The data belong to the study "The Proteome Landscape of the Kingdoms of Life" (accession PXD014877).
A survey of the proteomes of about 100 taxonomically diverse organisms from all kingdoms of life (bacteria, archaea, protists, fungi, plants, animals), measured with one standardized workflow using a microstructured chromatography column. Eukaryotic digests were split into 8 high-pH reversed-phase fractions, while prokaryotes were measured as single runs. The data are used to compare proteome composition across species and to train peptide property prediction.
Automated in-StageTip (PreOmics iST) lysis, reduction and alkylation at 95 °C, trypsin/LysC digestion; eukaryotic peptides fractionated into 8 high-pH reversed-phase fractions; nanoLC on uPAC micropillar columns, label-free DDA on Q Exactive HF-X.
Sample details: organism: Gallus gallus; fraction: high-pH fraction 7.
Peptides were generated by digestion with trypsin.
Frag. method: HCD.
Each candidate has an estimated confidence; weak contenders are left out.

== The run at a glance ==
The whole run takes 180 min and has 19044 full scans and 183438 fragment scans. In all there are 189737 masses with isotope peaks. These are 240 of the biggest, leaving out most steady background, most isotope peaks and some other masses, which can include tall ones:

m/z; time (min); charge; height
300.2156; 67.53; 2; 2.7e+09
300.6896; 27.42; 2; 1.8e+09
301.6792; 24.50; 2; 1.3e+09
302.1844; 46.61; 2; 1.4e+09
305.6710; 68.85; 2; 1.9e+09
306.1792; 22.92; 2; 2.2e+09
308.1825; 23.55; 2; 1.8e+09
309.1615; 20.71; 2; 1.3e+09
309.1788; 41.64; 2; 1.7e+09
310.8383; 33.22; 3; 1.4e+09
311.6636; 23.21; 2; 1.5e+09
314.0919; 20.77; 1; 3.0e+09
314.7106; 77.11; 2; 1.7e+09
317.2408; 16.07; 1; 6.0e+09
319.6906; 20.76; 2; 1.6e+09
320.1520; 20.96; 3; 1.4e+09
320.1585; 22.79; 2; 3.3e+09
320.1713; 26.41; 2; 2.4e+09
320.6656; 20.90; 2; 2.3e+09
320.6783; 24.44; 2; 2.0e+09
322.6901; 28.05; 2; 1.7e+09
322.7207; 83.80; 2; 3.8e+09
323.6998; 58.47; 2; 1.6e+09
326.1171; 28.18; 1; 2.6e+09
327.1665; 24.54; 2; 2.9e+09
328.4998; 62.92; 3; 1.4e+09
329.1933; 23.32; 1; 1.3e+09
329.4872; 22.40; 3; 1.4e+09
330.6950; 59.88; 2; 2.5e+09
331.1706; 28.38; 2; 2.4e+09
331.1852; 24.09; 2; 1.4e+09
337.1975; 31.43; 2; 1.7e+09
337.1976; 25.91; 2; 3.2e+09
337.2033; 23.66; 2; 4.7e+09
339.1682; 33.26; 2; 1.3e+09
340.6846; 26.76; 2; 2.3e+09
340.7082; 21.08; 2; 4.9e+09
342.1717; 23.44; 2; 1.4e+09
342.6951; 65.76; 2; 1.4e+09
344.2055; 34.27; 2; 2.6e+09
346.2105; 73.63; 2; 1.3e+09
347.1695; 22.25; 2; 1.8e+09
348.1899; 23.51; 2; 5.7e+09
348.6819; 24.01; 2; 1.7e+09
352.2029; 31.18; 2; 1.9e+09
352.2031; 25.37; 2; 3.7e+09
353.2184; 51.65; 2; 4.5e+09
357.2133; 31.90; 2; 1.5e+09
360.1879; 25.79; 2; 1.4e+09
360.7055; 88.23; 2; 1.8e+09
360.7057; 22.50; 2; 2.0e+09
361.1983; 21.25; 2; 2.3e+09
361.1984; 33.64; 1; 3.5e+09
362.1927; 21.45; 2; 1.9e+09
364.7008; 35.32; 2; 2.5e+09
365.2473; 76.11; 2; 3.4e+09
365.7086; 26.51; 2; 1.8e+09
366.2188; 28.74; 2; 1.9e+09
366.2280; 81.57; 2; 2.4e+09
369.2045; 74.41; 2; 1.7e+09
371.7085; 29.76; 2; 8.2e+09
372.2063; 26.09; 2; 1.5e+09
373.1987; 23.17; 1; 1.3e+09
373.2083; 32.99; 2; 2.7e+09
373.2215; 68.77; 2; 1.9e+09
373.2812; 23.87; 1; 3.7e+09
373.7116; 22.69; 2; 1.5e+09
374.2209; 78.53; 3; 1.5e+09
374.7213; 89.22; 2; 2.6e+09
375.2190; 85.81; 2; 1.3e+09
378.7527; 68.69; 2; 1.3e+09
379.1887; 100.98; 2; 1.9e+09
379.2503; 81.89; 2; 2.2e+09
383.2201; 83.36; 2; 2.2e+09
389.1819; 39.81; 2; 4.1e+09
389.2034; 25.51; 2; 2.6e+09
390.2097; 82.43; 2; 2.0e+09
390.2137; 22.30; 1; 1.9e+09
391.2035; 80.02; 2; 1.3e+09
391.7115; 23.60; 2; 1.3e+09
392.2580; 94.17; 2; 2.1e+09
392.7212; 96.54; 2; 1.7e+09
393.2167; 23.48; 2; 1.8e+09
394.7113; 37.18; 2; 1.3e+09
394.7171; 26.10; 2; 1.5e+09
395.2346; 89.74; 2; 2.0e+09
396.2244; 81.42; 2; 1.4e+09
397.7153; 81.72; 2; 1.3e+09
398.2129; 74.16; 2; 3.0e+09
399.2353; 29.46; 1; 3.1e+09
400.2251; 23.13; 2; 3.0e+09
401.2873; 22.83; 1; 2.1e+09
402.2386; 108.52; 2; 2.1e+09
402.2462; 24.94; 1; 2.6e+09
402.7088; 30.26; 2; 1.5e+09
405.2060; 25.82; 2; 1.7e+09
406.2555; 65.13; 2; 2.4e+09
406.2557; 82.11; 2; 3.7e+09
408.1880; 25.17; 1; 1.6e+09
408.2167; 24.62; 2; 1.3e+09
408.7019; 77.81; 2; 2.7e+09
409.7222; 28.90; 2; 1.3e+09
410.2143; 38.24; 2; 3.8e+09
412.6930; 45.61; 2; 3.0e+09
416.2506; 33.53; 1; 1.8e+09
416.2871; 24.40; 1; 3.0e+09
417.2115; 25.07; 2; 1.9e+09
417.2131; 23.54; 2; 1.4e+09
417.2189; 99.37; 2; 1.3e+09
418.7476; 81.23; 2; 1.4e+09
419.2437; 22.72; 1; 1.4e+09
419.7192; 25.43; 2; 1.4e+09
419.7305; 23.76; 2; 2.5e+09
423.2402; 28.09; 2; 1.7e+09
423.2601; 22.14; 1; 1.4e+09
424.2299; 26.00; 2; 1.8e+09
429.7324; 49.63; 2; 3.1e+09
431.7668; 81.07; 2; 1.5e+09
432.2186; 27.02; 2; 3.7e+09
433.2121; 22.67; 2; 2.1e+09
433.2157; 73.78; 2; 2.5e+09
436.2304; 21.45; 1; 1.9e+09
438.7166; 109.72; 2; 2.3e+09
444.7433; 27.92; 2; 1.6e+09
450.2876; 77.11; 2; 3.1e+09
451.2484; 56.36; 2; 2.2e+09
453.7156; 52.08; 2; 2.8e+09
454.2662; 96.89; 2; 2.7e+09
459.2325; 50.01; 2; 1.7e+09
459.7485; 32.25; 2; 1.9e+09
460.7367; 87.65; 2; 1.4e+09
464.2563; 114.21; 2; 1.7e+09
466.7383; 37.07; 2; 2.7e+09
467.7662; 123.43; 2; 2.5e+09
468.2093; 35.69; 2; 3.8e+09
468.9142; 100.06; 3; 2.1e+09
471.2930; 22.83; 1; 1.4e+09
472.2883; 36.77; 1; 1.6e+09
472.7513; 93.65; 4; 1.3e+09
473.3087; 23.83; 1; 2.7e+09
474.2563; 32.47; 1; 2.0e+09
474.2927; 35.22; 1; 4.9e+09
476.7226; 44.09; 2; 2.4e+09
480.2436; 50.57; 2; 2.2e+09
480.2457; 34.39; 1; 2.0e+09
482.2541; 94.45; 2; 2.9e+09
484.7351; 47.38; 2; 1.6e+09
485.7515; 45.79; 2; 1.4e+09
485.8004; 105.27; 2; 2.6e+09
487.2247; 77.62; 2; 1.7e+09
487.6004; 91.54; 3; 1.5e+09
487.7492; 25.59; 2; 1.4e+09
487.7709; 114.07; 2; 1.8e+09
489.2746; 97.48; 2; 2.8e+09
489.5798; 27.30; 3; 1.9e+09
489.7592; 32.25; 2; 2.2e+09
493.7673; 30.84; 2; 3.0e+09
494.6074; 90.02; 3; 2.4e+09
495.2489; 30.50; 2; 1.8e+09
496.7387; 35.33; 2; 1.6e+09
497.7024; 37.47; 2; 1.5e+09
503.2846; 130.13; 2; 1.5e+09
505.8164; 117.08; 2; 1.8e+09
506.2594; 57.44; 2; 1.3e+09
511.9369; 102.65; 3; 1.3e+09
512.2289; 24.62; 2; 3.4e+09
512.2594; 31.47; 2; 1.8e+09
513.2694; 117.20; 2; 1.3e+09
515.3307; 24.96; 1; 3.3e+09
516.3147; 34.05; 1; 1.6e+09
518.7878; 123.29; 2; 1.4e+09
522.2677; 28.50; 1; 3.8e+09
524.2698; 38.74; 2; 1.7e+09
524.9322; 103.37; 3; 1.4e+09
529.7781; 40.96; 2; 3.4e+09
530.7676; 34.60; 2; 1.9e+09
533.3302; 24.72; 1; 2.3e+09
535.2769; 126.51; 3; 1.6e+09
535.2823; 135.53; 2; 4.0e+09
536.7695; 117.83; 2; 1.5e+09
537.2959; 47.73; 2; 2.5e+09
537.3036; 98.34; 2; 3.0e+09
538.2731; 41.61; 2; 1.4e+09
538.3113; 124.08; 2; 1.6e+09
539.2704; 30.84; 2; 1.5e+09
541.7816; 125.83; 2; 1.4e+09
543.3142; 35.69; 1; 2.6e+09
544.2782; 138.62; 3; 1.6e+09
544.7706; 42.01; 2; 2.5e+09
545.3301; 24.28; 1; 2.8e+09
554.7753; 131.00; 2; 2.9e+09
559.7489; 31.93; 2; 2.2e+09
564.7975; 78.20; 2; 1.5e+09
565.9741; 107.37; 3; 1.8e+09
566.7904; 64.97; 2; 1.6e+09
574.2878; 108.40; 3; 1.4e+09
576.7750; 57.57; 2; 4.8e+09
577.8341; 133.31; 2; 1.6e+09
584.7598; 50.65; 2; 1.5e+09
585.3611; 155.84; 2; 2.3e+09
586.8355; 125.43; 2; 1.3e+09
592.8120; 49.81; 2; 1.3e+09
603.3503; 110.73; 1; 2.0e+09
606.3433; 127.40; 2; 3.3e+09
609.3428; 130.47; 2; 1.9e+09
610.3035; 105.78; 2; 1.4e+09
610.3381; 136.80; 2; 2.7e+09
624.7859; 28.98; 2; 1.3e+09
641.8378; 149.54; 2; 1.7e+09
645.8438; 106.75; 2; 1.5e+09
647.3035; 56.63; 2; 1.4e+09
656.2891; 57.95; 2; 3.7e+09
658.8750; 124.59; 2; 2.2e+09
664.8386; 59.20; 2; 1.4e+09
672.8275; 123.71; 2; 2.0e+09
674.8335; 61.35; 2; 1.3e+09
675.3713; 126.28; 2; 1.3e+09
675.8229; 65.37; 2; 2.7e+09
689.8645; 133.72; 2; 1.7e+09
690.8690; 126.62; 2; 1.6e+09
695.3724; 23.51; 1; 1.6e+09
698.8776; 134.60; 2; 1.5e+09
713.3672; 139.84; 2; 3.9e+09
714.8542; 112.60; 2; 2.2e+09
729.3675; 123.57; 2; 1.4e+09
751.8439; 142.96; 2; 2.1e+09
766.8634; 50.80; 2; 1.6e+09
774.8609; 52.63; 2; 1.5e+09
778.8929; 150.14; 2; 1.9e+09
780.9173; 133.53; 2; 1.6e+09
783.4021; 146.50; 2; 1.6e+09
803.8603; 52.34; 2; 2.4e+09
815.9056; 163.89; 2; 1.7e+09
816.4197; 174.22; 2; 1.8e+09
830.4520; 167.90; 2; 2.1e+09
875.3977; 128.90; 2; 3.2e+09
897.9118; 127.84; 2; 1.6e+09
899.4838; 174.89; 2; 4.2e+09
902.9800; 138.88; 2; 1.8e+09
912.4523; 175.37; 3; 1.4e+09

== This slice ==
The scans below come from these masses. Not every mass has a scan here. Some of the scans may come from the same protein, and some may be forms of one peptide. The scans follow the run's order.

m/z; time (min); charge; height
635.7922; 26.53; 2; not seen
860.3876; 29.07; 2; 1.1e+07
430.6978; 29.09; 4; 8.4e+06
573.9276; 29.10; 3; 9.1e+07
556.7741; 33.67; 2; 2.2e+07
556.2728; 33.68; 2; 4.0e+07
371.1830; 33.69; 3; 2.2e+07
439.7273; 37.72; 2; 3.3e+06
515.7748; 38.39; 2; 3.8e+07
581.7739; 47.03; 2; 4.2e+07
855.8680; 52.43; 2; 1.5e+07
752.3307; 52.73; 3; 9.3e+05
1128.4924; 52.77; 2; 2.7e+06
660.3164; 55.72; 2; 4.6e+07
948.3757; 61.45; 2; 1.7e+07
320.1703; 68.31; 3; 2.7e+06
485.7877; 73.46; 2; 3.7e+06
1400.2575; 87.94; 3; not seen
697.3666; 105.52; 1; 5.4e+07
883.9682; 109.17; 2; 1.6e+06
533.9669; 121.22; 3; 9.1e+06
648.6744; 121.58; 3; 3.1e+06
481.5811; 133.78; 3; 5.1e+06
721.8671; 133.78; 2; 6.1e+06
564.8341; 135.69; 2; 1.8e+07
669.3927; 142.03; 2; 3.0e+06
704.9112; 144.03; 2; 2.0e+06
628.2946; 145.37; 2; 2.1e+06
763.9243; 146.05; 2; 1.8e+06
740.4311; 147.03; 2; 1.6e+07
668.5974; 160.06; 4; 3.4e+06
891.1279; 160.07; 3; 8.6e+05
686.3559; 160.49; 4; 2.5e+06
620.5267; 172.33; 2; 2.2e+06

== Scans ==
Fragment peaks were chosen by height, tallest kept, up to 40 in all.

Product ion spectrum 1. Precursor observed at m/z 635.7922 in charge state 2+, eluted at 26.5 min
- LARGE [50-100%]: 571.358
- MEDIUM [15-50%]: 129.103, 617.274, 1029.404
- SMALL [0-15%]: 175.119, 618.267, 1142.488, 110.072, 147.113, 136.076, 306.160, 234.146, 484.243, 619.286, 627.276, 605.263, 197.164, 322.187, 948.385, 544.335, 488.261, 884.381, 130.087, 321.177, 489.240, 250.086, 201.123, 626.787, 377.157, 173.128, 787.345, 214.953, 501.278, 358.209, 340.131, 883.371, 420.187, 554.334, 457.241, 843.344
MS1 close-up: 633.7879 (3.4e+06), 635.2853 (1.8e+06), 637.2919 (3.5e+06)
Suggested sequence: KIGEDDEYSSK
Chance of being right: 0.99
From: Cyclin-H (CCNH, A0A8V0XW87)
Identified fragments: y1-H2O at 129.103, y9 at 1029.404, y10 at 1142.488, y1 at 147.113, Y immonium at 136.076, y2 at 234.146, y4 at 484.243, prec-NH3++ at 627.276, y1-NH3 at 130.087, y3 at 321.177, prec-H2O++ at 626.787, b7 at 787.345, y7 at 843.344

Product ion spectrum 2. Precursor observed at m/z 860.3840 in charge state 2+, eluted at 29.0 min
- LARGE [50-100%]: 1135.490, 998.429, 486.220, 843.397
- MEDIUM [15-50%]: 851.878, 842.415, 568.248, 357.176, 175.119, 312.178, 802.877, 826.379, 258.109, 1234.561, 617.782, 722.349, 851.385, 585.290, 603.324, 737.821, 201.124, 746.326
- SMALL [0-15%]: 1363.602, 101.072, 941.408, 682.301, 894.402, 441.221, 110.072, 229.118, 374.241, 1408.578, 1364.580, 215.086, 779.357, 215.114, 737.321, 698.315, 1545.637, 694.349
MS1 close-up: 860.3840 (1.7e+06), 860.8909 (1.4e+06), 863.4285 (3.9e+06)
Suggested sequence: DLQEVHGDQQEEHR
Chance of being right: 0.99
From: Paranemin (O57613)
Identified fragments: y9 at 1135.490, y8 at 998.429, b4 at 486.220, prec-NH3++ at 851.878, y9++ at 568.248, b3 at 357.176, y1 at 175.119, y2 at 312.178, y13++ at 802.877, y6 at 826.379, int(QE) at 258.109, y10 at 1234.561, y10++ at 617.782, b6 at 722.349, prec-H2O++ at 851.385, b5 at 585.290, y12-NH3++ at 737.821, a2 at 201.124, y12++ at 746.326, y11 at 1363.602, Q immonium at 101.072, y7 at 941.408, y11++ at 682.301, b8 at 894.402, y3 at 441.221, H immonium at 110.072, b2 at 229.118, b12 at 1408.578, b7 at 779.357, y12-H2O++ at 737.321, y5 at 698.315, b13 at 1545.637, a6 at 694.349

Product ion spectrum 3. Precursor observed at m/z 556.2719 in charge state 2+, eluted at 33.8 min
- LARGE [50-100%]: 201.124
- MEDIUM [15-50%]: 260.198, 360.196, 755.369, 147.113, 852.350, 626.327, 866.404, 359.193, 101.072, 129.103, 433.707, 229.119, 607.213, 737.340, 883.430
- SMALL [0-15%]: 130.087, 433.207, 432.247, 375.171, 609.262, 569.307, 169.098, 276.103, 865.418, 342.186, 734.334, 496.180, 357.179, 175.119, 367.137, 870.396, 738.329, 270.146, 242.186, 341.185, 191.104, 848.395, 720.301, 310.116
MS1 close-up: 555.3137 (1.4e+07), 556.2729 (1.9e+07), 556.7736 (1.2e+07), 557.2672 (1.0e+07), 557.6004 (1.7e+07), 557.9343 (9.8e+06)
Suggested sequence: DLQEGHGDLK
Chance of being right: 0.99
From: Paranemin (O57613)
Identified fragments: a2 at 201.124, y2 at 260.198, y7 at 755.369, y1 at 147.113, b8 at 852.350, y6 at 626.327, y8-NH3 at 866.404, Q immonium at 101.072, y1-H2O at 129.103, y8-NH3++ at 433.707, b2 at 229.119, y8 at 883.430, y1-NH3 at 130.087, y4 at 432.247, y5 at 569.307, y8-H2O at 865.418, b3 at 357.179, int(GHGD) at 367.137, y2-H2O at 242.186, b7-NH3 at 720.301, int(HGD) at 310.116

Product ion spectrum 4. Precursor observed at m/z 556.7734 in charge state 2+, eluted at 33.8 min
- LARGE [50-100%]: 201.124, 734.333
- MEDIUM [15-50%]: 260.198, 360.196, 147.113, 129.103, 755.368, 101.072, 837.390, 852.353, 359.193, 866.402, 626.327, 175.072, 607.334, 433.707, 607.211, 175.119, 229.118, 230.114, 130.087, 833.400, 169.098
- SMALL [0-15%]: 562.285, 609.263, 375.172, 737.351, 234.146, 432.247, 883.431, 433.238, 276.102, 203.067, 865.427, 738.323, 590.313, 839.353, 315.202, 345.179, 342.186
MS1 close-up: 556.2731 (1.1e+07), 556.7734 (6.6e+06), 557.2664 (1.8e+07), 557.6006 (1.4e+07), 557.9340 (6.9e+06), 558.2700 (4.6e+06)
Suggested sequence: DLQEGHGDLK via the M+1 peak
Chance of being right: 0.99
From: Paranemin (O57613)
Identified fragments: a2 at 201.124, y2 at 260.198, y1 at 147.113, y1-H2O at 129.103, y7 at 755.368, Q immonium at 101.072, b8 at 852.353, y8-NH3 at 866.402, y6 at 626.327, y8-NH3++ at 433.707, b2 at 229.118, y1-NH3 at 130.087, y4 at 432.247, y8 at 883.431, y8-H2O at 865.427

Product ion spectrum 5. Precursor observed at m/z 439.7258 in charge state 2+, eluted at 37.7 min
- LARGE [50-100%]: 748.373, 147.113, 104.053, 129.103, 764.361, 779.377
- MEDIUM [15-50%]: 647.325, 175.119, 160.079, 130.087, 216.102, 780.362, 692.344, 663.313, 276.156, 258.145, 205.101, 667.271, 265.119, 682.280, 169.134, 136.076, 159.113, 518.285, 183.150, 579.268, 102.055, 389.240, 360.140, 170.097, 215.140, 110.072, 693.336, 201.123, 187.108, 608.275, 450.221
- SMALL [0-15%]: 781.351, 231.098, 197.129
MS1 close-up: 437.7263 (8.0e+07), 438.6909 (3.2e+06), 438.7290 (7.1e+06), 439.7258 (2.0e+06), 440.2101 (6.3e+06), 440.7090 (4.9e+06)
Suggested sequence: VSLETSDK
Chance of being right: 0.99
From: WD repeat-containing protein 44 (WDR44, A0A8V0YV63)
Identified fragments: y1 at 147.113, y1-H2O at 129.103, y7 at 779.377, y1-NH3 at 130.087, y6 at 692.344, a2 at 159.113, y5 at 579.268, E immonium at 102.055, b2 at 187.108, y4 at 450.221

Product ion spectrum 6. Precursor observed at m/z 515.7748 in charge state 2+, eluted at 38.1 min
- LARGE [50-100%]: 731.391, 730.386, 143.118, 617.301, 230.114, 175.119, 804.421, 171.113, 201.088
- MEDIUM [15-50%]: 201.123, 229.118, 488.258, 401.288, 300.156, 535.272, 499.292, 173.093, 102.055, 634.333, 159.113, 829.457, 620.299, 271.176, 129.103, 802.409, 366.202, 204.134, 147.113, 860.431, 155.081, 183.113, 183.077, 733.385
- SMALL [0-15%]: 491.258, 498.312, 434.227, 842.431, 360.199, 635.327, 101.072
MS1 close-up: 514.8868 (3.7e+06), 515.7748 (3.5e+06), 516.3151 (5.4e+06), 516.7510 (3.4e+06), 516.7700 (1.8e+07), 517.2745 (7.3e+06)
Suggested sequence: AVEPVTTEGK
Chance of being right: 0.99
From: Coiled-coil domain containing 59 (CCDC59, A0A8V0Y7S2)
Identified fragments: y7 at 731.391, a2 at 143.118, b2 at 171.113, b3 at 300.156, y5 at 535.272, E immonium at 102.055, y6 at 634.333, y1-H2O at 129.103, y7++ at 366.202, y2 at 204.134, y1 at 147.113, y8 at 860.431, y4 at 434.227, y8-H2O at 842.431
Likely also present: EAVLEQQGR, 2+, precursor 515.27. Ions: y1 at 175.119, b2 at 201.088, y3 at 360.199, y4 at 488.258, y5 at 617.301, y6 at 730.386, y7 at 829.457

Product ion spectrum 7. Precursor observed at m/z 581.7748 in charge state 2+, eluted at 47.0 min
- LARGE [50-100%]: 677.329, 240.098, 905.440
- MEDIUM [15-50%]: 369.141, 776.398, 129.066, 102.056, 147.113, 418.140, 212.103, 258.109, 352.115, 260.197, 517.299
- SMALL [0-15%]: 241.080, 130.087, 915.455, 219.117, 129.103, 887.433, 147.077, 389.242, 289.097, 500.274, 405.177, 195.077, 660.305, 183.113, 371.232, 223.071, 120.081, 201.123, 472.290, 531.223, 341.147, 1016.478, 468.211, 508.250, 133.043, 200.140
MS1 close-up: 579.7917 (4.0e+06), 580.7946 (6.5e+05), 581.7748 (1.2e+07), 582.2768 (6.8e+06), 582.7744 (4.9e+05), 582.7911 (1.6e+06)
Suggested sequence: EQEVC[+57.0215]QELK
Chance of being right: 0.99
From: Paranemin (O57613)
Identified fragments: y5 at 677.329, b2-H2O at 240.098, y7 at 905.440, b3-H2O at 369.141, y6 at 776.398, a1 at 102.056, y1 at 147.113, int(C[+57.0215]QE) at 418.140, b2 at 258.109, y2 at 260.197, y4 at 517.299, b2-NH3 at 241.080, y1-NH3 at 130.087, y1-H2O at 129.103, y7-H2O at 887.433, y3 at 389.242, int(C[+57.0215]Q) at 289.097, y4-NH3 at 500.274, y5-NH3 at 660.305, y3-H2O at 371.232, int(C[+57.0215]QEL) at 531.223, y8-NH3 at 1016.478, b4-H2O at 468.211, y8-H2O++ at 508.250, C(cam) immonium at 133.043

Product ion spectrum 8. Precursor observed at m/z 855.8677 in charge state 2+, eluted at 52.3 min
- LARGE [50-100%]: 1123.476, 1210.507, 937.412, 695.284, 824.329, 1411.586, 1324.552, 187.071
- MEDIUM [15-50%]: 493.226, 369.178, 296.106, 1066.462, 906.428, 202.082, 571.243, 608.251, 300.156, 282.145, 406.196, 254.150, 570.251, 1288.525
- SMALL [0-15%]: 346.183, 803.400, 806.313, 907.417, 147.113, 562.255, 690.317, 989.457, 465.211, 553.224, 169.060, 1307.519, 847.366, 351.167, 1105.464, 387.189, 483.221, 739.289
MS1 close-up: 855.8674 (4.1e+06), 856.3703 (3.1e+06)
Suggested sequence: EGLSNSGELESDSGSDK
Chance of being right: 0.99
From: Polycomb complex protein BMI-1 (BMI1, Q5SDR3)
Identified fragments: y11 at 1123.476, y12 at 1210.507, y9 at 937.412, y7 at 695.284, y8 at 824.329, y14 at 1411.586, y13 at 1324.552, b2 at 187.071, y5 at 493.226, b4-H2O at 369.178, y10 at 1066.462, int(SN) at 202.082, b6-NH3 at 571.243, y6 at 608.251, b3 at 300.156, b3-H2O at 282.145, y4 at 406.196, b6-H2O at 570.251, b13-NH3 at 1288.525, y8-H2O at 806.313, y1 at 147.113, b2-H2O at 169.060, y13-NH3 at 1307.519, y11-H2O at 1105.464, b4 at 387.189, b5-H2O at 483.221

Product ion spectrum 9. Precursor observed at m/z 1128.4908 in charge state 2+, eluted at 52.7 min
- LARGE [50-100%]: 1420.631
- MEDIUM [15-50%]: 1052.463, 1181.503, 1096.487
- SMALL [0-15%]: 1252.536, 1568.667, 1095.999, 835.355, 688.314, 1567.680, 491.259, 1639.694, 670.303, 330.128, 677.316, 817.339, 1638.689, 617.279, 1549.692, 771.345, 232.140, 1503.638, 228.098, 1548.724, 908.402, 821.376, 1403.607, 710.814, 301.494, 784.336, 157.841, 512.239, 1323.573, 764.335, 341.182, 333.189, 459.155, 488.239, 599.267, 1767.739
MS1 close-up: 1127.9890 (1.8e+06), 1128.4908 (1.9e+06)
Suggested sequence: ASSIEEAM[+15.9949]PAAEGSSGSGEGTTGR via the M+1 peak
Chance of being right: 0.99
From: Paranemin (O57613)
Identified fragments: y16 at 1420.631, y12 at 1052.463, y13 at 1181.503, y14 at 1252.536, b8 at 835.355, b7 at 688.314, y17 at 1567.680, y5 at 491.259, y18 M+1 at 1639.694, b7-H2O at 670.303, int(EEA) at 330.128, y7 at 677.316, b8-H2O at 817.339, y18 at 1638.689, b6 at 617.279, y2 at 232.140, b3-H2O at 228.098, y10 at 908.402, y9 at 821.376, y16-NH3 at 1403.607, y16++ at 710.814, y17++ at 784.336, y15 at 1323.573, b4-H2O at 341.182, y3 at 333.189, b5 at 488.239, b6-H2O at 599.267, y19 at 1767.739

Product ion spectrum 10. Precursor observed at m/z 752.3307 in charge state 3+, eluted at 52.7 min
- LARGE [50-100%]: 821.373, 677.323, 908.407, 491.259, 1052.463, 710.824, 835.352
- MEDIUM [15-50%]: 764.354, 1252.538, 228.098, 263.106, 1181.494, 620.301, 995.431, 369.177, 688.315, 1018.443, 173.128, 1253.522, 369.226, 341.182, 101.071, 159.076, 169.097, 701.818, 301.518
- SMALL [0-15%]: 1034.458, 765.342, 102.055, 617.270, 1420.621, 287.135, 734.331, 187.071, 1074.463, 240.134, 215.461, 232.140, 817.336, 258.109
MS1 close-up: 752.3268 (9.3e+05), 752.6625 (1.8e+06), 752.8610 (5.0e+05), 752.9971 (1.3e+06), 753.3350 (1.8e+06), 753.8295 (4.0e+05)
Suggested sequence: ASSIEEAM[+15.9949]PAAEGSSGSGEGTTGR
Chance of being right: 0.99
From: Paranemin (O57613)
Identified fragments: y9 at 821.373, y7 at 677.323, y10 at 908.407, y5 at 491.259, y12 at 1052.463, y16++ at 710.824, b8 at 835.352, y8 at 764.354, y14 at 1252.538, b3-H2O at 228.098, y13 at 1181.494, y6 at 620.301, y11 at 995.431, int(PAAE) at 369.177, b7 at 688.315, b4-H2O at 341.182, b2 at 159.076, int(PA) at 169.097, y16-H2O++ at 701.818, y12-H2O at 1034.458, E immonium at 102.055, b6 at 617.270, y16 at 1420.621, int(EG) at 187.071, b11 at 1074.463, int(PAA) at 240.134, y2 at 232.140, b8-H2O at 817.336, int(AEG) at 258.109

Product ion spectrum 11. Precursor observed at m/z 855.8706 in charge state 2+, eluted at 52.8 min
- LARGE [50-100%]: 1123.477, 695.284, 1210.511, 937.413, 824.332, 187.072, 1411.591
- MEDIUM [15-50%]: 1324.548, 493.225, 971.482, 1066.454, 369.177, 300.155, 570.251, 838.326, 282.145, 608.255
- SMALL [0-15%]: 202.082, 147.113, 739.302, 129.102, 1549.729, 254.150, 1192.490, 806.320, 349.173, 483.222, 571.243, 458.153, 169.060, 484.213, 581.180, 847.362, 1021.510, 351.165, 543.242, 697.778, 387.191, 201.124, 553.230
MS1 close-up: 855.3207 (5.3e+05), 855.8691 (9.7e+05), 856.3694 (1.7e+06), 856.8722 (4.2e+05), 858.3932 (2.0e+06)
The same precursor as scan 8. Recurring here: scan 8's y7, y8, y9, y10, y11, y12, y13 and y14.
Suggested sequence: EGLSNSGELESDSGSDK
Chance of being right: 0.99
From: Polycomb complex protein BMI-1 (BMI1, Q5SDR3)
Identified fragments: y11 at 1123.477, y7 at 695.284, y12 at 1210.511, y9 at 937.413, y8 at 824.332, b2 at 187.072, y14 at 1411.591, y13 at 1324.548, y5 at 493.225, y10 at 1066.454, b4-H2O at 369.177, b3 at 300.155, b6-H2O at 570.251, b3-H2O at 282.145, y6 at 608.255, int(SN) at 202.082, y1 at 147.113, y1-H2O at 129.102, y12-H2O at 1192.490, y8-H2O at 806.320, y3 at 349.173, b5-H2O at 483.222, b6-NH3 at 571.243, b2-H2O at 169.060, b5-NH3 at 484.213, prec-NH3++ at 847.362, y14-NH3++ at 697.778, b4 at 387.191, int(LS) at 201.124, y11-H2O++ at 553.230

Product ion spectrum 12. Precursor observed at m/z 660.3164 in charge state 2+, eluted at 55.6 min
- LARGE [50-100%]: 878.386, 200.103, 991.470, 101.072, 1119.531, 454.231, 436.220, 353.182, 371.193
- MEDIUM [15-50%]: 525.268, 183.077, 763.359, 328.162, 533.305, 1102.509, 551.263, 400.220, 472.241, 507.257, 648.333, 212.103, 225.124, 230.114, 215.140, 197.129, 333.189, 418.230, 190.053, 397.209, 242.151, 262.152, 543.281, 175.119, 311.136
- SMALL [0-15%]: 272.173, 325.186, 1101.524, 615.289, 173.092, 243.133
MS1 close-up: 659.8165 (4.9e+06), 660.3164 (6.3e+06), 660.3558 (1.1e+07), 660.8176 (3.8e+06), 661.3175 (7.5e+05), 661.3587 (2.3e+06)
Suggested sequence: AQQLDDDSLASR via the M+1 peak
Chance of being right: 0.99
From: WD repeat-containing protein 44 (WDR44, A0A8V0YV63)
Identified fragments: y8 at 878.386, b2 at 200.103, y9 at 991.470, Q immonium at 101.072, y10 at 1119.531, b2-NH3 at 183.077, y7 at 763.359, b3 at 328.162, y5 at 533.305, y10-NH3 at 1102.509, y10-H2O++ at 551.263, y6 at 648.333, y3 at 333.189, int(QL) at 242.151, y2 at 262.152, y1 at 175.119, b3-NH3 at 311.136, y10-H2O at 1101.524, y11-H2O++ at 615.289

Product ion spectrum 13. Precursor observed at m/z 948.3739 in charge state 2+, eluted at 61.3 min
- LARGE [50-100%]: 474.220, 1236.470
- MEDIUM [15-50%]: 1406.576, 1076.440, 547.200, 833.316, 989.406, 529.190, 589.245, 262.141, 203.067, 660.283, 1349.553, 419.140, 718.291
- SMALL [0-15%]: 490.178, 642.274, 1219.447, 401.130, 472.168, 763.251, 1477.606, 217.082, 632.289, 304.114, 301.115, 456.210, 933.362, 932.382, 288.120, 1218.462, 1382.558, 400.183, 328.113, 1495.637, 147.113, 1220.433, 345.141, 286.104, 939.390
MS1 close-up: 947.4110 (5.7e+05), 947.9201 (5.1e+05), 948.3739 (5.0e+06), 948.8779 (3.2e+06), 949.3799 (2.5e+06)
Suggested sequence: SDTDAGIC[+57.0215]SGVDEDPDDK
Chance of being right: 0.99
From: WD repeat-containing protein 44 (WDR44, A0A8V0YV63)
Identified fragments: y4 at 474.220, y11 at 1236.470, y13 at 1406.576, y10 at 1076.440, b6 at 547.200, y7 at 833.316, y9 at 989.406, b6-H2O at 529.190, y5 at 589.245, y2 at 262.141, b2 at 203.067, b7 at 660.283, y12 at 1349.553, b4 at 419.140, y6 at 718.291, b5 at 490.178, b7-H2O at 642.274, y11-NH3 at 1219.447, b4-H2O at 401.130, b5-H2O at 472.168, y14 at 1477.606, int(DT) at 217.082, a7 at 632.289, b3 at 304.114, y4-H2O at 456.210, y8 at 932.382, int(TDA) at 288.120, y11-H2O at 1218.462, int(DPD) at 328.113, y1 at 147.113, int(TDAG) at 345.141, b3-H2O at 286.104

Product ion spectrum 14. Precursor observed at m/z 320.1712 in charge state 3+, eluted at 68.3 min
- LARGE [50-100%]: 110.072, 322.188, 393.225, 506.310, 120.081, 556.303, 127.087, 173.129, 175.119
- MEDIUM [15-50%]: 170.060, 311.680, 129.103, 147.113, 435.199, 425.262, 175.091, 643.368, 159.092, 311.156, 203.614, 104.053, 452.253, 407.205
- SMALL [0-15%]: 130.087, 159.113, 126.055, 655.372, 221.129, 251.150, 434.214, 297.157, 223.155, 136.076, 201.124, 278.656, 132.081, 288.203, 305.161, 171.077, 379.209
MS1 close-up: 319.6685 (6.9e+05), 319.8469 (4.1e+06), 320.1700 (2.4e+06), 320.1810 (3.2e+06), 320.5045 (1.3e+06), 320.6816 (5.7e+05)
Suggested sequence: AMTVMHLR
Chance of being right: 0.99
From: Polycomb complex protein BMI-1 (BMI1, Q5SDR3) (or a close relative)
Identified fragments: H immonium at 110.072, y4 at 556.303, y1 at 175.119, y3 at 425.262, a2 at 175.091, M immonium at 104.053, y5 at 655.372, y4++ at 278.656, y2 at 288.203

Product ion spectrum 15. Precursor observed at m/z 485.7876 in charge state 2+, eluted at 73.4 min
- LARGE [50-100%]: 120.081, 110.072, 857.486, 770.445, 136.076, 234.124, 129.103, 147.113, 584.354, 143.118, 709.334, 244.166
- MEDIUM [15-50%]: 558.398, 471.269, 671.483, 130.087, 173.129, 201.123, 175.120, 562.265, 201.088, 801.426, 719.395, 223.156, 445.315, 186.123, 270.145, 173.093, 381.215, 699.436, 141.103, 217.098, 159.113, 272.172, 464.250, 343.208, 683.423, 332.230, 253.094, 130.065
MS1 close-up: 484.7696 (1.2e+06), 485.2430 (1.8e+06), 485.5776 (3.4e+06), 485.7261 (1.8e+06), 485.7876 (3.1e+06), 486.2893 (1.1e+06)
Suggested sequence: ISSVLQAPR
Chance of being right: 0.99
From: Paranemin (O57613)
Identified fragments: y8 at 857.486, y7 at 770.445, y5 at 584.354, y4 at 471.269, a2 at 173.129, b2 at 201.123, y1 at 175.120, b3-H2O at 270.145, y2 at 272.172, y3 at 343.208, y6 at 683.423

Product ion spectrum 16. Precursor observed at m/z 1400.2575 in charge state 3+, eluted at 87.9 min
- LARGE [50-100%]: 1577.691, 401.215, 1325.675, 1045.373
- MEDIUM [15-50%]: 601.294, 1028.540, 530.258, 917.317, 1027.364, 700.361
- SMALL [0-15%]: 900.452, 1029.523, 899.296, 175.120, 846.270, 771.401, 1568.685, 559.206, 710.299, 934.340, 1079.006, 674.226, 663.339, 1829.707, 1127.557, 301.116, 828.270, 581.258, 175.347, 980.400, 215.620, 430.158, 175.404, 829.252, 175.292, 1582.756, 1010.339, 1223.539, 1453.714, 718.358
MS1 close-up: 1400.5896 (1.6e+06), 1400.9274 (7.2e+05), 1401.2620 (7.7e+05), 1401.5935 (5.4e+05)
Suggested sequence: DGQEEDGDAQPPQEEEGGSSPTSSSDEQPTVQEAVAEPER
Chance of being right: 0.90
From: a variant or close relative of Paranemin (O57613)
Identified fragments: y30++ at 1577.691, y3 at 401.215, y12 at 1325.675, b10 at 1045.373, y5 at 601.294, y4 at 530.258, b9 at 917.317, b10-H2O at 1027.364, y6 at 700.361, y8 at 900.452, b9-H2O at 899.296, y1 at 175.120, b8 at 846.270, y7 at 771.401, y30-H2O++ at 1568.685, b5 at 559.206, int(PPQEEE) at 710.299, y20++ at 1079.006, b6 at 674.226, y12++ at 663.339, y10 at 1127.557, b3 at 301.116, b8-H2O at 828.270, int(PPQEE) at 581.258, b4 at 430.158, b8-NH3 at 829.252, y14 at 1582.756, y13 at 1453.714, y13-H2O++ at 718.358

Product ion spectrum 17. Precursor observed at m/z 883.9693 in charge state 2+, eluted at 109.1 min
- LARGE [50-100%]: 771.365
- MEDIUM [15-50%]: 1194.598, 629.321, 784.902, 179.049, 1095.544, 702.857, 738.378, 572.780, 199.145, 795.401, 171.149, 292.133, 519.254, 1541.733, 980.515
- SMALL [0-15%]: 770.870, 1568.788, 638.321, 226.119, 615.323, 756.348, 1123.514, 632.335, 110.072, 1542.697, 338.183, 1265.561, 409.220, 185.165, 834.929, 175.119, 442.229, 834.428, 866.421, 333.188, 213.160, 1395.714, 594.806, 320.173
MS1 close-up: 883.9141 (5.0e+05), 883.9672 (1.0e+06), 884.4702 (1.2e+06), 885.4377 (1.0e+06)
Suggested sequence: VVSSSIVDK[+57.0215]YIGESAR
Chance of being right: 0.75
From: 26S proteasome regulatory subunit 10B (PSMC6, A0A1L1RP66), if the peptide is right
Identified fragments: y10 at 1194.598, y14++ at 784.902, y9 at 1095.544, b2 at 199.145, y7 at 795.401, a2 at 171.149, y5 at 519.254, y8 at 980.515, y14 at 1568.788, y6 at 632.335, y15++ M+1 at 834.929, y1 at 175.119, b5-H2O at 442.229, y15++ at 834.428, y3 at 333.188

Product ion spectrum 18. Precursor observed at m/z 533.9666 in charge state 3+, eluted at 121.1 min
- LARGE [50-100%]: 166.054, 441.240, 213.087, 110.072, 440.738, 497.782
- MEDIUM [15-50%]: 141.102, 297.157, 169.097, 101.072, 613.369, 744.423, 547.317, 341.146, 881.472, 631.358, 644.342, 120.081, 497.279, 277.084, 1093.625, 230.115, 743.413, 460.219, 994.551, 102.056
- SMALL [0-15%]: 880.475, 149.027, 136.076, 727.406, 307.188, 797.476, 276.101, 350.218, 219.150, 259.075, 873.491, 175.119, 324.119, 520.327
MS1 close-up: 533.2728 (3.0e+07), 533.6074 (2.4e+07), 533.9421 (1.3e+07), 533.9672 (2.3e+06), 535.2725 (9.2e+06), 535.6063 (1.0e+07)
Suggested sequence: TRYPLLENPEVLR
Chance of being right: 0.90
From: Cyclin-H (CCNH, A0A8V0XW87)
Identified fragments: y5 at 613.369, b5 at 631.358, E immonium at 102.056, Y immonium at 136.076, y6 at 727.406, y5++ at 307.188, b7 at 873.491, y1 at 175.119

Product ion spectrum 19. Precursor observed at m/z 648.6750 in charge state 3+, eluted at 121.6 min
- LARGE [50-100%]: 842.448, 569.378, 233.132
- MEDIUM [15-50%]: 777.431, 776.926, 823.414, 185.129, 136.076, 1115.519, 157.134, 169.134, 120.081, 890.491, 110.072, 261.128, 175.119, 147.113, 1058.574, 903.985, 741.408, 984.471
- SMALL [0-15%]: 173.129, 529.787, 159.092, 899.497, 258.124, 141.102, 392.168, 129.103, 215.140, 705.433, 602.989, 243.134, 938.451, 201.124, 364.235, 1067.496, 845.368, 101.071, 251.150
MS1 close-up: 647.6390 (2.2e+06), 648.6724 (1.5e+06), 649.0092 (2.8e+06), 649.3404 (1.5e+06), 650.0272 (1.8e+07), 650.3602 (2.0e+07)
Suggested sequence: M[+15.9949]IMATNRPDTLDPALLR
Chance of being right: 0.85
From: 26S proteasome regulatory subunit 10B (PSMC6, A0A1L1RP66)
Identified fragments: y15++ at 842.448, y5 at 569.378, a2 at 233.132, y14++ M+1 at 777.431, y14++ at 776.926, int(AL) at 185.129, int(AL-CO) at 157.134, b2 at 261.128, y1 at 175.119, y13++ at 741.408, b3 at 392.168, int(TL) at 215.140

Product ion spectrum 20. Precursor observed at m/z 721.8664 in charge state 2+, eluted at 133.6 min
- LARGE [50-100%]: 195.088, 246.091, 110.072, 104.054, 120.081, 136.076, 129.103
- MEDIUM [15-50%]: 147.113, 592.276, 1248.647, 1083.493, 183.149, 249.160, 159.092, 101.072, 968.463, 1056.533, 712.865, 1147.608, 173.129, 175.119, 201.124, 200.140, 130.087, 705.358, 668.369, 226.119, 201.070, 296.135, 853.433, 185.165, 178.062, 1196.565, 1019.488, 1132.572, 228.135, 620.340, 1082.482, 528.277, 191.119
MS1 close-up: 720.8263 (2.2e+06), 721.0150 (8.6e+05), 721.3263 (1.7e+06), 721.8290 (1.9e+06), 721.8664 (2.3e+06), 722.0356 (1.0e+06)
Suggested sequence: GHTADLLDLSWSK
Chance of being right: 0.90
From: WD repeat-containing protein 44 (WDR44, A0A8V0YV63)
Identified fragments: b2 at 195.088, H immonium at 110.072, y1-H2O at 129.103, y1 at 147.113, y11 at 1248.647, W immonium at 159.092, prec-H2O++ at 712.865, y10 at 1147.608, y1-NH3 at 130.087, b3 at 296.135, y5 at 620.340

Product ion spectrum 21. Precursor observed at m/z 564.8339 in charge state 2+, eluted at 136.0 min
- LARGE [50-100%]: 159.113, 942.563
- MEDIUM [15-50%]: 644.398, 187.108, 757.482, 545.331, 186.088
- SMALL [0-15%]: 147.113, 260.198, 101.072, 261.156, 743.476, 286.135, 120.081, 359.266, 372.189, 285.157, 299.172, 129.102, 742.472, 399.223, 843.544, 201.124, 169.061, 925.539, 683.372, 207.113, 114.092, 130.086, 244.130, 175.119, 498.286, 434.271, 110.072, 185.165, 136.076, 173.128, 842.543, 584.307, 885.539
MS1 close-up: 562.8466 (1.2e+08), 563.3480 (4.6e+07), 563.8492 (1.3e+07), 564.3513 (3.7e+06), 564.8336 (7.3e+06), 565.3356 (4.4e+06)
Suggested sequence: SVGQIVGEVLK
Chance of being right: 0.99
From: 26S proteasome regulatory subunit 10B (PSMC6, A0A1L1RP66) (or a close relative)
Identified fragments: a2 at 159.113, y9 at 942.563, y6 at 644.398, b2 at 187.108, y7 at 757.482, y5 at 545.331, int(GQ) at 186.088, y1 at 147.113, y2 at 260.198, Q immonium at 101.072, y3 at 359.266, b4 at 372.189, int(VGQ) at 285.157, int(GQI) at 299.172, y1-H2O at 129.102, int(IVGE) at 399.223, y9-NH3 at 925.539, y1-NH3 at 130.086, b3 at 244.130, y8-H2O++ at 434.271, y8 at 885.539

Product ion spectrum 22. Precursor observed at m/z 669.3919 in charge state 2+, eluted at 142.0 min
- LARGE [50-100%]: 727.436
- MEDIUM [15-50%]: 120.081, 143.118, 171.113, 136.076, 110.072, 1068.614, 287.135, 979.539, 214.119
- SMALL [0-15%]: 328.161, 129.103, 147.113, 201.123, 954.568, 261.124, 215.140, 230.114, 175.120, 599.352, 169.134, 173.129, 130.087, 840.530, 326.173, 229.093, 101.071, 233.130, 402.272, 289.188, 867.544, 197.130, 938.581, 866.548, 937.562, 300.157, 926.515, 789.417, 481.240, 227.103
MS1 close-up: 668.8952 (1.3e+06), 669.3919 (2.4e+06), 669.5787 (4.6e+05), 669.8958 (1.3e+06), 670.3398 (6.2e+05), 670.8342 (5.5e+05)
Suggested sequence: GIVNNIPEVLAAK
Chance of being right: 0.99
From: WD repeat-containing protein 44 (WDR44, A0A8V0YV63)
Identified fragments: y7 at 727.436, a2 at 143.118, b2 at 171.113, y10 at 1068.614, int(VN) at 214.119, int(VNN) at 328.161, y1-H2O at 129.103, y1 at 147.113, y2-NH3 at 201.123, y9 at 954.568, y1-NH3 at 130.087, int(PEV) at 326.173, int(NN) at 229.093, y4 at 402.272, y3 at 289.188, b5-NH3 at 481.240, int(PE) at 227.103

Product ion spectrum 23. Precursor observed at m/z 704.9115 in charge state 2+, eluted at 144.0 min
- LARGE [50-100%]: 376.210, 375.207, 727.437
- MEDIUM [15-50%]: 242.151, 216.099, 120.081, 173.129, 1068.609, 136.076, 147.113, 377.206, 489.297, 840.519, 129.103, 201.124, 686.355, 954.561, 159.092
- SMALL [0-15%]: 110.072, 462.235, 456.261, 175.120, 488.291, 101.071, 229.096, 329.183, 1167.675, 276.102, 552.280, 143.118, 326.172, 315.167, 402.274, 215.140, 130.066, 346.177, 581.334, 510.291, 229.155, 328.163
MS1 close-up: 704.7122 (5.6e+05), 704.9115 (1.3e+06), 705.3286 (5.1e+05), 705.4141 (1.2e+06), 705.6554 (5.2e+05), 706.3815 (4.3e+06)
Relative to scan 22, the neutral mass is about 71.04 Da heavier. The peaks in common include scan 22's y1, y4, y7, y9 and y10. Shifted by that mass: that scan's b2 to 242.151 (b3 here).
Suggested sequence: AGIVNNIPEVLAAK
Chance of being right: 0.99
From: WD repeat-containing protein 44 (WDR44, A0A8V0YV63)
Identified fragments: y7 at 727.437, b3 at 242.151, y10 at 1068.609, y1 at 147.113, y8 at 840.519, y1-H2O at 129.103, y2-NH3 at 201.124, y9 at 954.561, a2 at 101.071, y11 at 1167.675, b6-NH3 at 552.280, int(PEV) at 326.172, y4 at 402.274, int(PEVLAA) at 581.334, int(PEVLA) at 510.291, int(VNN) at 328.163

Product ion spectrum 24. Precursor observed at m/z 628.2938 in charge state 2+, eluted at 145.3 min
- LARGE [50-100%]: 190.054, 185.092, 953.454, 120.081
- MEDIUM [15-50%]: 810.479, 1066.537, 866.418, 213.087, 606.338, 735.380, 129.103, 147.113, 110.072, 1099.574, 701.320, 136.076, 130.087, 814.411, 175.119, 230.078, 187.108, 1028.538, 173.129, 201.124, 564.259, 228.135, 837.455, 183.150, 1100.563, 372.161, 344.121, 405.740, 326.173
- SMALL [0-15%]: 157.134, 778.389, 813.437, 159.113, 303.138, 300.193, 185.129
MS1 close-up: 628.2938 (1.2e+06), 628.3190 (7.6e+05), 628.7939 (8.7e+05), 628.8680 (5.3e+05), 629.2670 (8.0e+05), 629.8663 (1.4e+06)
Suggested sequence: [+42.0106]-M[+15.9949]LSMEGFVGAR
Chance of being right: 0.99
From: Paranemin (O57613)
Identified fragments: b1 at 190.054, y9 at 953.454, F immonium at 120.081, y10 at 1066.537, y8 at 866.418, y6 at 606.338, y7 at 735.380, y1 at 175.119, int(VGA) at 228.135, b3-H2O at 372.161, b3-CH4SO at 326.173, b2 at 303.138

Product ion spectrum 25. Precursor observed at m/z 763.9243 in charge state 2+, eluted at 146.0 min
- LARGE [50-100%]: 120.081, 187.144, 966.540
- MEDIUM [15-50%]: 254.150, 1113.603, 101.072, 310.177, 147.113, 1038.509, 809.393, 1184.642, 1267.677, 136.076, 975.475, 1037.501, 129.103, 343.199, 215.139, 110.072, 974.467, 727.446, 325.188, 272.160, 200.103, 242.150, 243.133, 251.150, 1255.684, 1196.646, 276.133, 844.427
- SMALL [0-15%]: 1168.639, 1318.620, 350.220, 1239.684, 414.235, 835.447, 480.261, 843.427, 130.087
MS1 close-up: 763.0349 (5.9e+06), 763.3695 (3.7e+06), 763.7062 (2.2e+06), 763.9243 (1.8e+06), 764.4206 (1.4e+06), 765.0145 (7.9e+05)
Suggested sequence: ASLAAFPRPEGVAQL
Chance of being right: 0.90
From: Paranemin (O57613)
Identified fragments: F immonium at 120.081, y9 at 966.540, b3-H2O at 254.150, y10 at 1113.603, Q immonium at 101.072, y11 at 1184.642, b13 at 1267.677, b4 at 343.199, b4-H2O at 325.188, b3 at 272.160, int(AQ) at 200.103, y2-H2O at 242.150, y2-NH3 at 243.133, y12 at 1255.684, b12 at 1196.646, a13 at 1239.684, b5 at 414.235

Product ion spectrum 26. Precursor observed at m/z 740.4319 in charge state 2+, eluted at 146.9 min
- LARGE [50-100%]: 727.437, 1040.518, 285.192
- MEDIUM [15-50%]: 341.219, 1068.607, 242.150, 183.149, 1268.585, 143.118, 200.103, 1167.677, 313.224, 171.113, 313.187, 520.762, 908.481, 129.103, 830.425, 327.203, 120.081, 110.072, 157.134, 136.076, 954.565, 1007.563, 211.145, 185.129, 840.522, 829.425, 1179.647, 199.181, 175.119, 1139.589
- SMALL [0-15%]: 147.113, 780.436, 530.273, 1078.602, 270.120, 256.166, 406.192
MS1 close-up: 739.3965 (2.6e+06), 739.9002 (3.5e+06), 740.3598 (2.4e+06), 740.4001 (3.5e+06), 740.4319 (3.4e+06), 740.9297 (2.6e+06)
Relative to scan 23, the neutral mass is about 71.04 Da heavier. Shared peaks include scan 23's y1, y7, y8, y9, y10 and y11. Moved by the same mass: that scan's b3 to 313.187 (b4 here).
Suggested sequence: AAGIVNNIPEVLAAK
Chance of being right: 0.99
From: WD repeat-containing protein 44 (WDR44, A0A8V0YV63)
Identified fragments: y7 at 727.437, a4 at 285.192, int(AGIV) at 341.219, y10 at 1068.607, int(AGI) at 242.150, b3 at 200.103, y11 at 1167.677, b4 at 313.187, y1-H2O at 129.103, int(IVN) at 327.203, y9 at 954.565, y8 at 840.522, y1 at 147.113, int(LAA) at 256.166

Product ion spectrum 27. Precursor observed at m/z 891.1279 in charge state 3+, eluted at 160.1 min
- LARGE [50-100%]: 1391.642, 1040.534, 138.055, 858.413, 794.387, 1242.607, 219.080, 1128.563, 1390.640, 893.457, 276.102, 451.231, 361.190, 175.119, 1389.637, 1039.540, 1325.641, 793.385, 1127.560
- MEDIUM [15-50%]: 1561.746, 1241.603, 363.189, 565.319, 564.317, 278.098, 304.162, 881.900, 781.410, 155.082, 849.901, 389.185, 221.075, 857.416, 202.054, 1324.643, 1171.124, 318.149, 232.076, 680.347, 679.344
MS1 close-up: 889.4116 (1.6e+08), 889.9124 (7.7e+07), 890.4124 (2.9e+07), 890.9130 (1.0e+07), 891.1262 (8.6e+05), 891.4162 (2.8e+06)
Suggested sequence: C[+57.0215]AVPVGSHPVLPTGIHLQEDFLER
Chance of being right: 0.85
From: Paranemin (O57613)
Identified fragments: y1 at 175.119, y4 at 564.317, y2 at 304.162, y21++ at 1171.124, b2 at 232.076, y5 at 679.344

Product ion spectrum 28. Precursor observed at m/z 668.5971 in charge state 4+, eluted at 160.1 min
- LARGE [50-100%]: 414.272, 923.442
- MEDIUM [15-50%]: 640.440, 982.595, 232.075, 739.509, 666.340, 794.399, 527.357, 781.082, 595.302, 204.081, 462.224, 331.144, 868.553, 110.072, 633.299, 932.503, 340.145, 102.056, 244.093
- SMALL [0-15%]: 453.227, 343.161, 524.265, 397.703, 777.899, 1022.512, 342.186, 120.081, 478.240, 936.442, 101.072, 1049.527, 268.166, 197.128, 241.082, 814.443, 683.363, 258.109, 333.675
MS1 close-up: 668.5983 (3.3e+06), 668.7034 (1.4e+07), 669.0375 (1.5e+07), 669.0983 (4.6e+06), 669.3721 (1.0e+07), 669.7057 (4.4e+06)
Suggested sequence: C[+57.0215]AVPVGSHPVLPTGIHLQEDFLER
Chance of being right: 0.90
From: Paranemin (O57613)
Identified fragments: b2 at 232.075, y21+++ at 781.082, a2 at 204.081, b3 at 331.144, H immonium at 110.072, b18++ at 932.503, E immonium at 102.056, y13++ at 777.899, F immonium at 120.081, int(PVGSH) at 478.240, y7 at 936.442, Q immonium at 101.072, y8 at 1049.527, int(AVP) at 268.166

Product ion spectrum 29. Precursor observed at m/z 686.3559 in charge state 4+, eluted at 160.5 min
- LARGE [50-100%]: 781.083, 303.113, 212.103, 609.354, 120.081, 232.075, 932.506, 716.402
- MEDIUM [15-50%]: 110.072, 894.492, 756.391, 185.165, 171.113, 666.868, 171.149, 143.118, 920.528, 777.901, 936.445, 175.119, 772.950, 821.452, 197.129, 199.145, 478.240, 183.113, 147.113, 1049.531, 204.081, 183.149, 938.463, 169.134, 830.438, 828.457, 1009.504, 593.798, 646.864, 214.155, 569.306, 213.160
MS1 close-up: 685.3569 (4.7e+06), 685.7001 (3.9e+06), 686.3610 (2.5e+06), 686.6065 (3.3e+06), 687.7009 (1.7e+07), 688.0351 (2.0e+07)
Compared with scan 28, this peptide measures about 71.04 Da heavier. The peaks in common include that scan's y7, y8, y13++ and y21+++. Moved by the same mass: scan 28's b2 to 303.113 (b3 here).
Suggested sequence: AC[+57.0215]AVPVGSHPVLPTGIHLQEDFLER
Chance of being right: 0.90
From: Paranemin (O57613)
Identified fragments: y21+++ at 781.083, b3 at 303.113, F immonium at 120.081, b2 at 232.075, y16++ at 932.506, H immonium at 110.072, y13++ at 777.901, y7 at 936.445, y1 at 175.119, int(PVGSH) at 478.240, y8 at 1049.531, a2 at 204.081, y9++ at 593.798

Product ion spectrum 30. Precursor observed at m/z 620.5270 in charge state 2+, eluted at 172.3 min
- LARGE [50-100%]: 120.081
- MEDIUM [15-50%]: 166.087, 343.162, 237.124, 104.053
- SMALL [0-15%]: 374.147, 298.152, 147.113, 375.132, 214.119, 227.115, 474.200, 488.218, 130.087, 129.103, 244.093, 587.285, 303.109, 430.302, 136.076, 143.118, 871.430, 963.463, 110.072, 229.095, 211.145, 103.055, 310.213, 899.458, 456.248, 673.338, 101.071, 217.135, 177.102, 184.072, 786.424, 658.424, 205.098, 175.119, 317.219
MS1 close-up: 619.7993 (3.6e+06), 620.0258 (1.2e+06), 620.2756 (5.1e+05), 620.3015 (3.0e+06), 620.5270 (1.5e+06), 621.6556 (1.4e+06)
Suggested sequence: no reliable match

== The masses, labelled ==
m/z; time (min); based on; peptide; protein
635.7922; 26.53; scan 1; KIGEDDEYSSK; CCNH
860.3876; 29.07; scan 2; DLQEVHGDQQEEHR; Paranemin (O57613)
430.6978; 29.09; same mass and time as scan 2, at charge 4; DLQEVHGDQQEEHR; Paranemin (O57613)
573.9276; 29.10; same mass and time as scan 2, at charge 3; DLQEVHGDQQEEHR; Paranemin (O57613)
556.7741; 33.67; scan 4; DLQEGHGDLK via the M+1 peak; Paranemin (O57613)
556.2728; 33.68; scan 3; DLQEGHGDLK; Paranemin (O57613)
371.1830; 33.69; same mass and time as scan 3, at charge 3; DLQEGHGDLK; Paranemin (O57613)
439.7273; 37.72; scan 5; VSLETSDK; WDR44
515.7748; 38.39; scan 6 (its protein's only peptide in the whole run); AVEPVTTEGK; CCDC59 (rests on one peptide)
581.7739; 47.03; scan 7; EQEVC[+57.0215]QELK; Paranemin (O57613)
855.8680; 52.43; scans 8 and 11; EGLSNSGELESDSGSDK; BMI1
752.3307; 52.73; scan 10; ASSIEEAM[+15.9949]PAAEGSSGSGEGTTGR; Paranemin (O57613)
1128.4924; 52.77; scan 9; ASSIEEAM[+15.9949]PAAEGSSGSGEGTTGR via the M+1 peak; Paranemin (O57613)
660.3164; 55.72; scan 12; AQQLDDDSLASR via the M+1 peak; WDR44
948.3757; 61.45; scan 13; SDTDAGIC[+57.0215]SGVDEDPDDK; WDR44
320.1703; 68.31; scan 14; AMTVMHLR; BMI1 (or a close relative)
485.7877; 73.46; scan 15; ISSVLQAPR; Paranemin (O57613)
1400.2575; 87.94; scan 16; DGQEEDGDAQPPQEEEGGSSPTSSSDEQPTVQEAVAEPER; a variant or close relative of Paranemin (O57613)
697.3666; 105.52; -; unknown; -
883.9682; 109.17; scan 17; VVSSSIVDK[+57.0215]YIGESAR (uncertain); PSMC6, if the peptide is right
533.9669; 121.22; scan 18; TRYPLLENPEVLR; CCNH
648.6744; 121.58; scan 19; M[+15.9949]IMATNRPDTLDPALLR; PSMC6
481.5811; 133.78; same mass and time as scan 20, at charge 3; GHTADLLDLSWSK; WDR44
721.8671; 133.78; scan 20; GHTADLLDLSWSK; WDR44
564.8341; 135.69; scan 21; SVGQIVGEVLK; PSMC6 (or a close relative)
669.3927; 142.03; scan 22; GIVNNIPEVLAAK; WDR44
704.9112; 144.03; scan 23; AGIVNNIPEVLAAK; WDR44
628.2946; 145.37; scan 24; [+42.0106]-M[+15.9949]LSMEGFVGAR; Paranemin (O57613)
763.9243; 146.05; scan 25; ASLAAFPRPEGVAQL; Paranemin (O57613)
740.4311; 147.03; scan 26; AAGIVNNIPEVLAAK; WDR44
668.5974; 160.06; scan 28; C[+57.0215]AVPVGSHPVLPTGIHLQEDFLER; Paranemin (O57613)
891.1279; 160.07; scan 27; C[+57.0215]AVPVGSHPVLPTGIHLQEDFLER; Paranemin (O57613)
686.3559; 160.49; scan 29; AC[+57.0215]AVPVGSHPVLPTGIHLQEDFLER; Paranemin (O57613)
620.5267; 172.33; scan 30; unknown; -

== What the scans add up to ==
- Scans 1 and 18: 2 peptides of Cyclin-H (CCNH, A0A8V0XW87). These scans cover residues 112-124 and 231-241 of its 269 residues.
- Scans 2, 3, 4, 7, 9, 10, 15, 16, 24, 25, 27, 28 and 29: 10 peptides of Paranemin (O57613) or of its close relatives.
- Scans 5, 12, 13, 20, 22, 23 and 26: 7 peptides of WD repeat-containing protein 44 (WDR44, A0A8V0YV63). These scans cover residues 151-162, 179-193, 647-664, 678-690 and 929-936 of its 985 residues.
- Scans 8, 11 and 14: 2 peptides of Polycomb complex protein BMI-1 (BMI1, Q5SDR3). These scans cover residues 169-176 and 241-257 of its 326 residues. 1 of the peptides could also come from a close relative.
- Scans 19 and 21: 2 peptides of 26S proteasome regulatory subunit 10B (PSMC6, A0A1L1RP66). These scans cover residues 66-76 and 289-305 of its 403 residues. 1 of the peptides could also come from a close relative. Scan 17 may belong here too.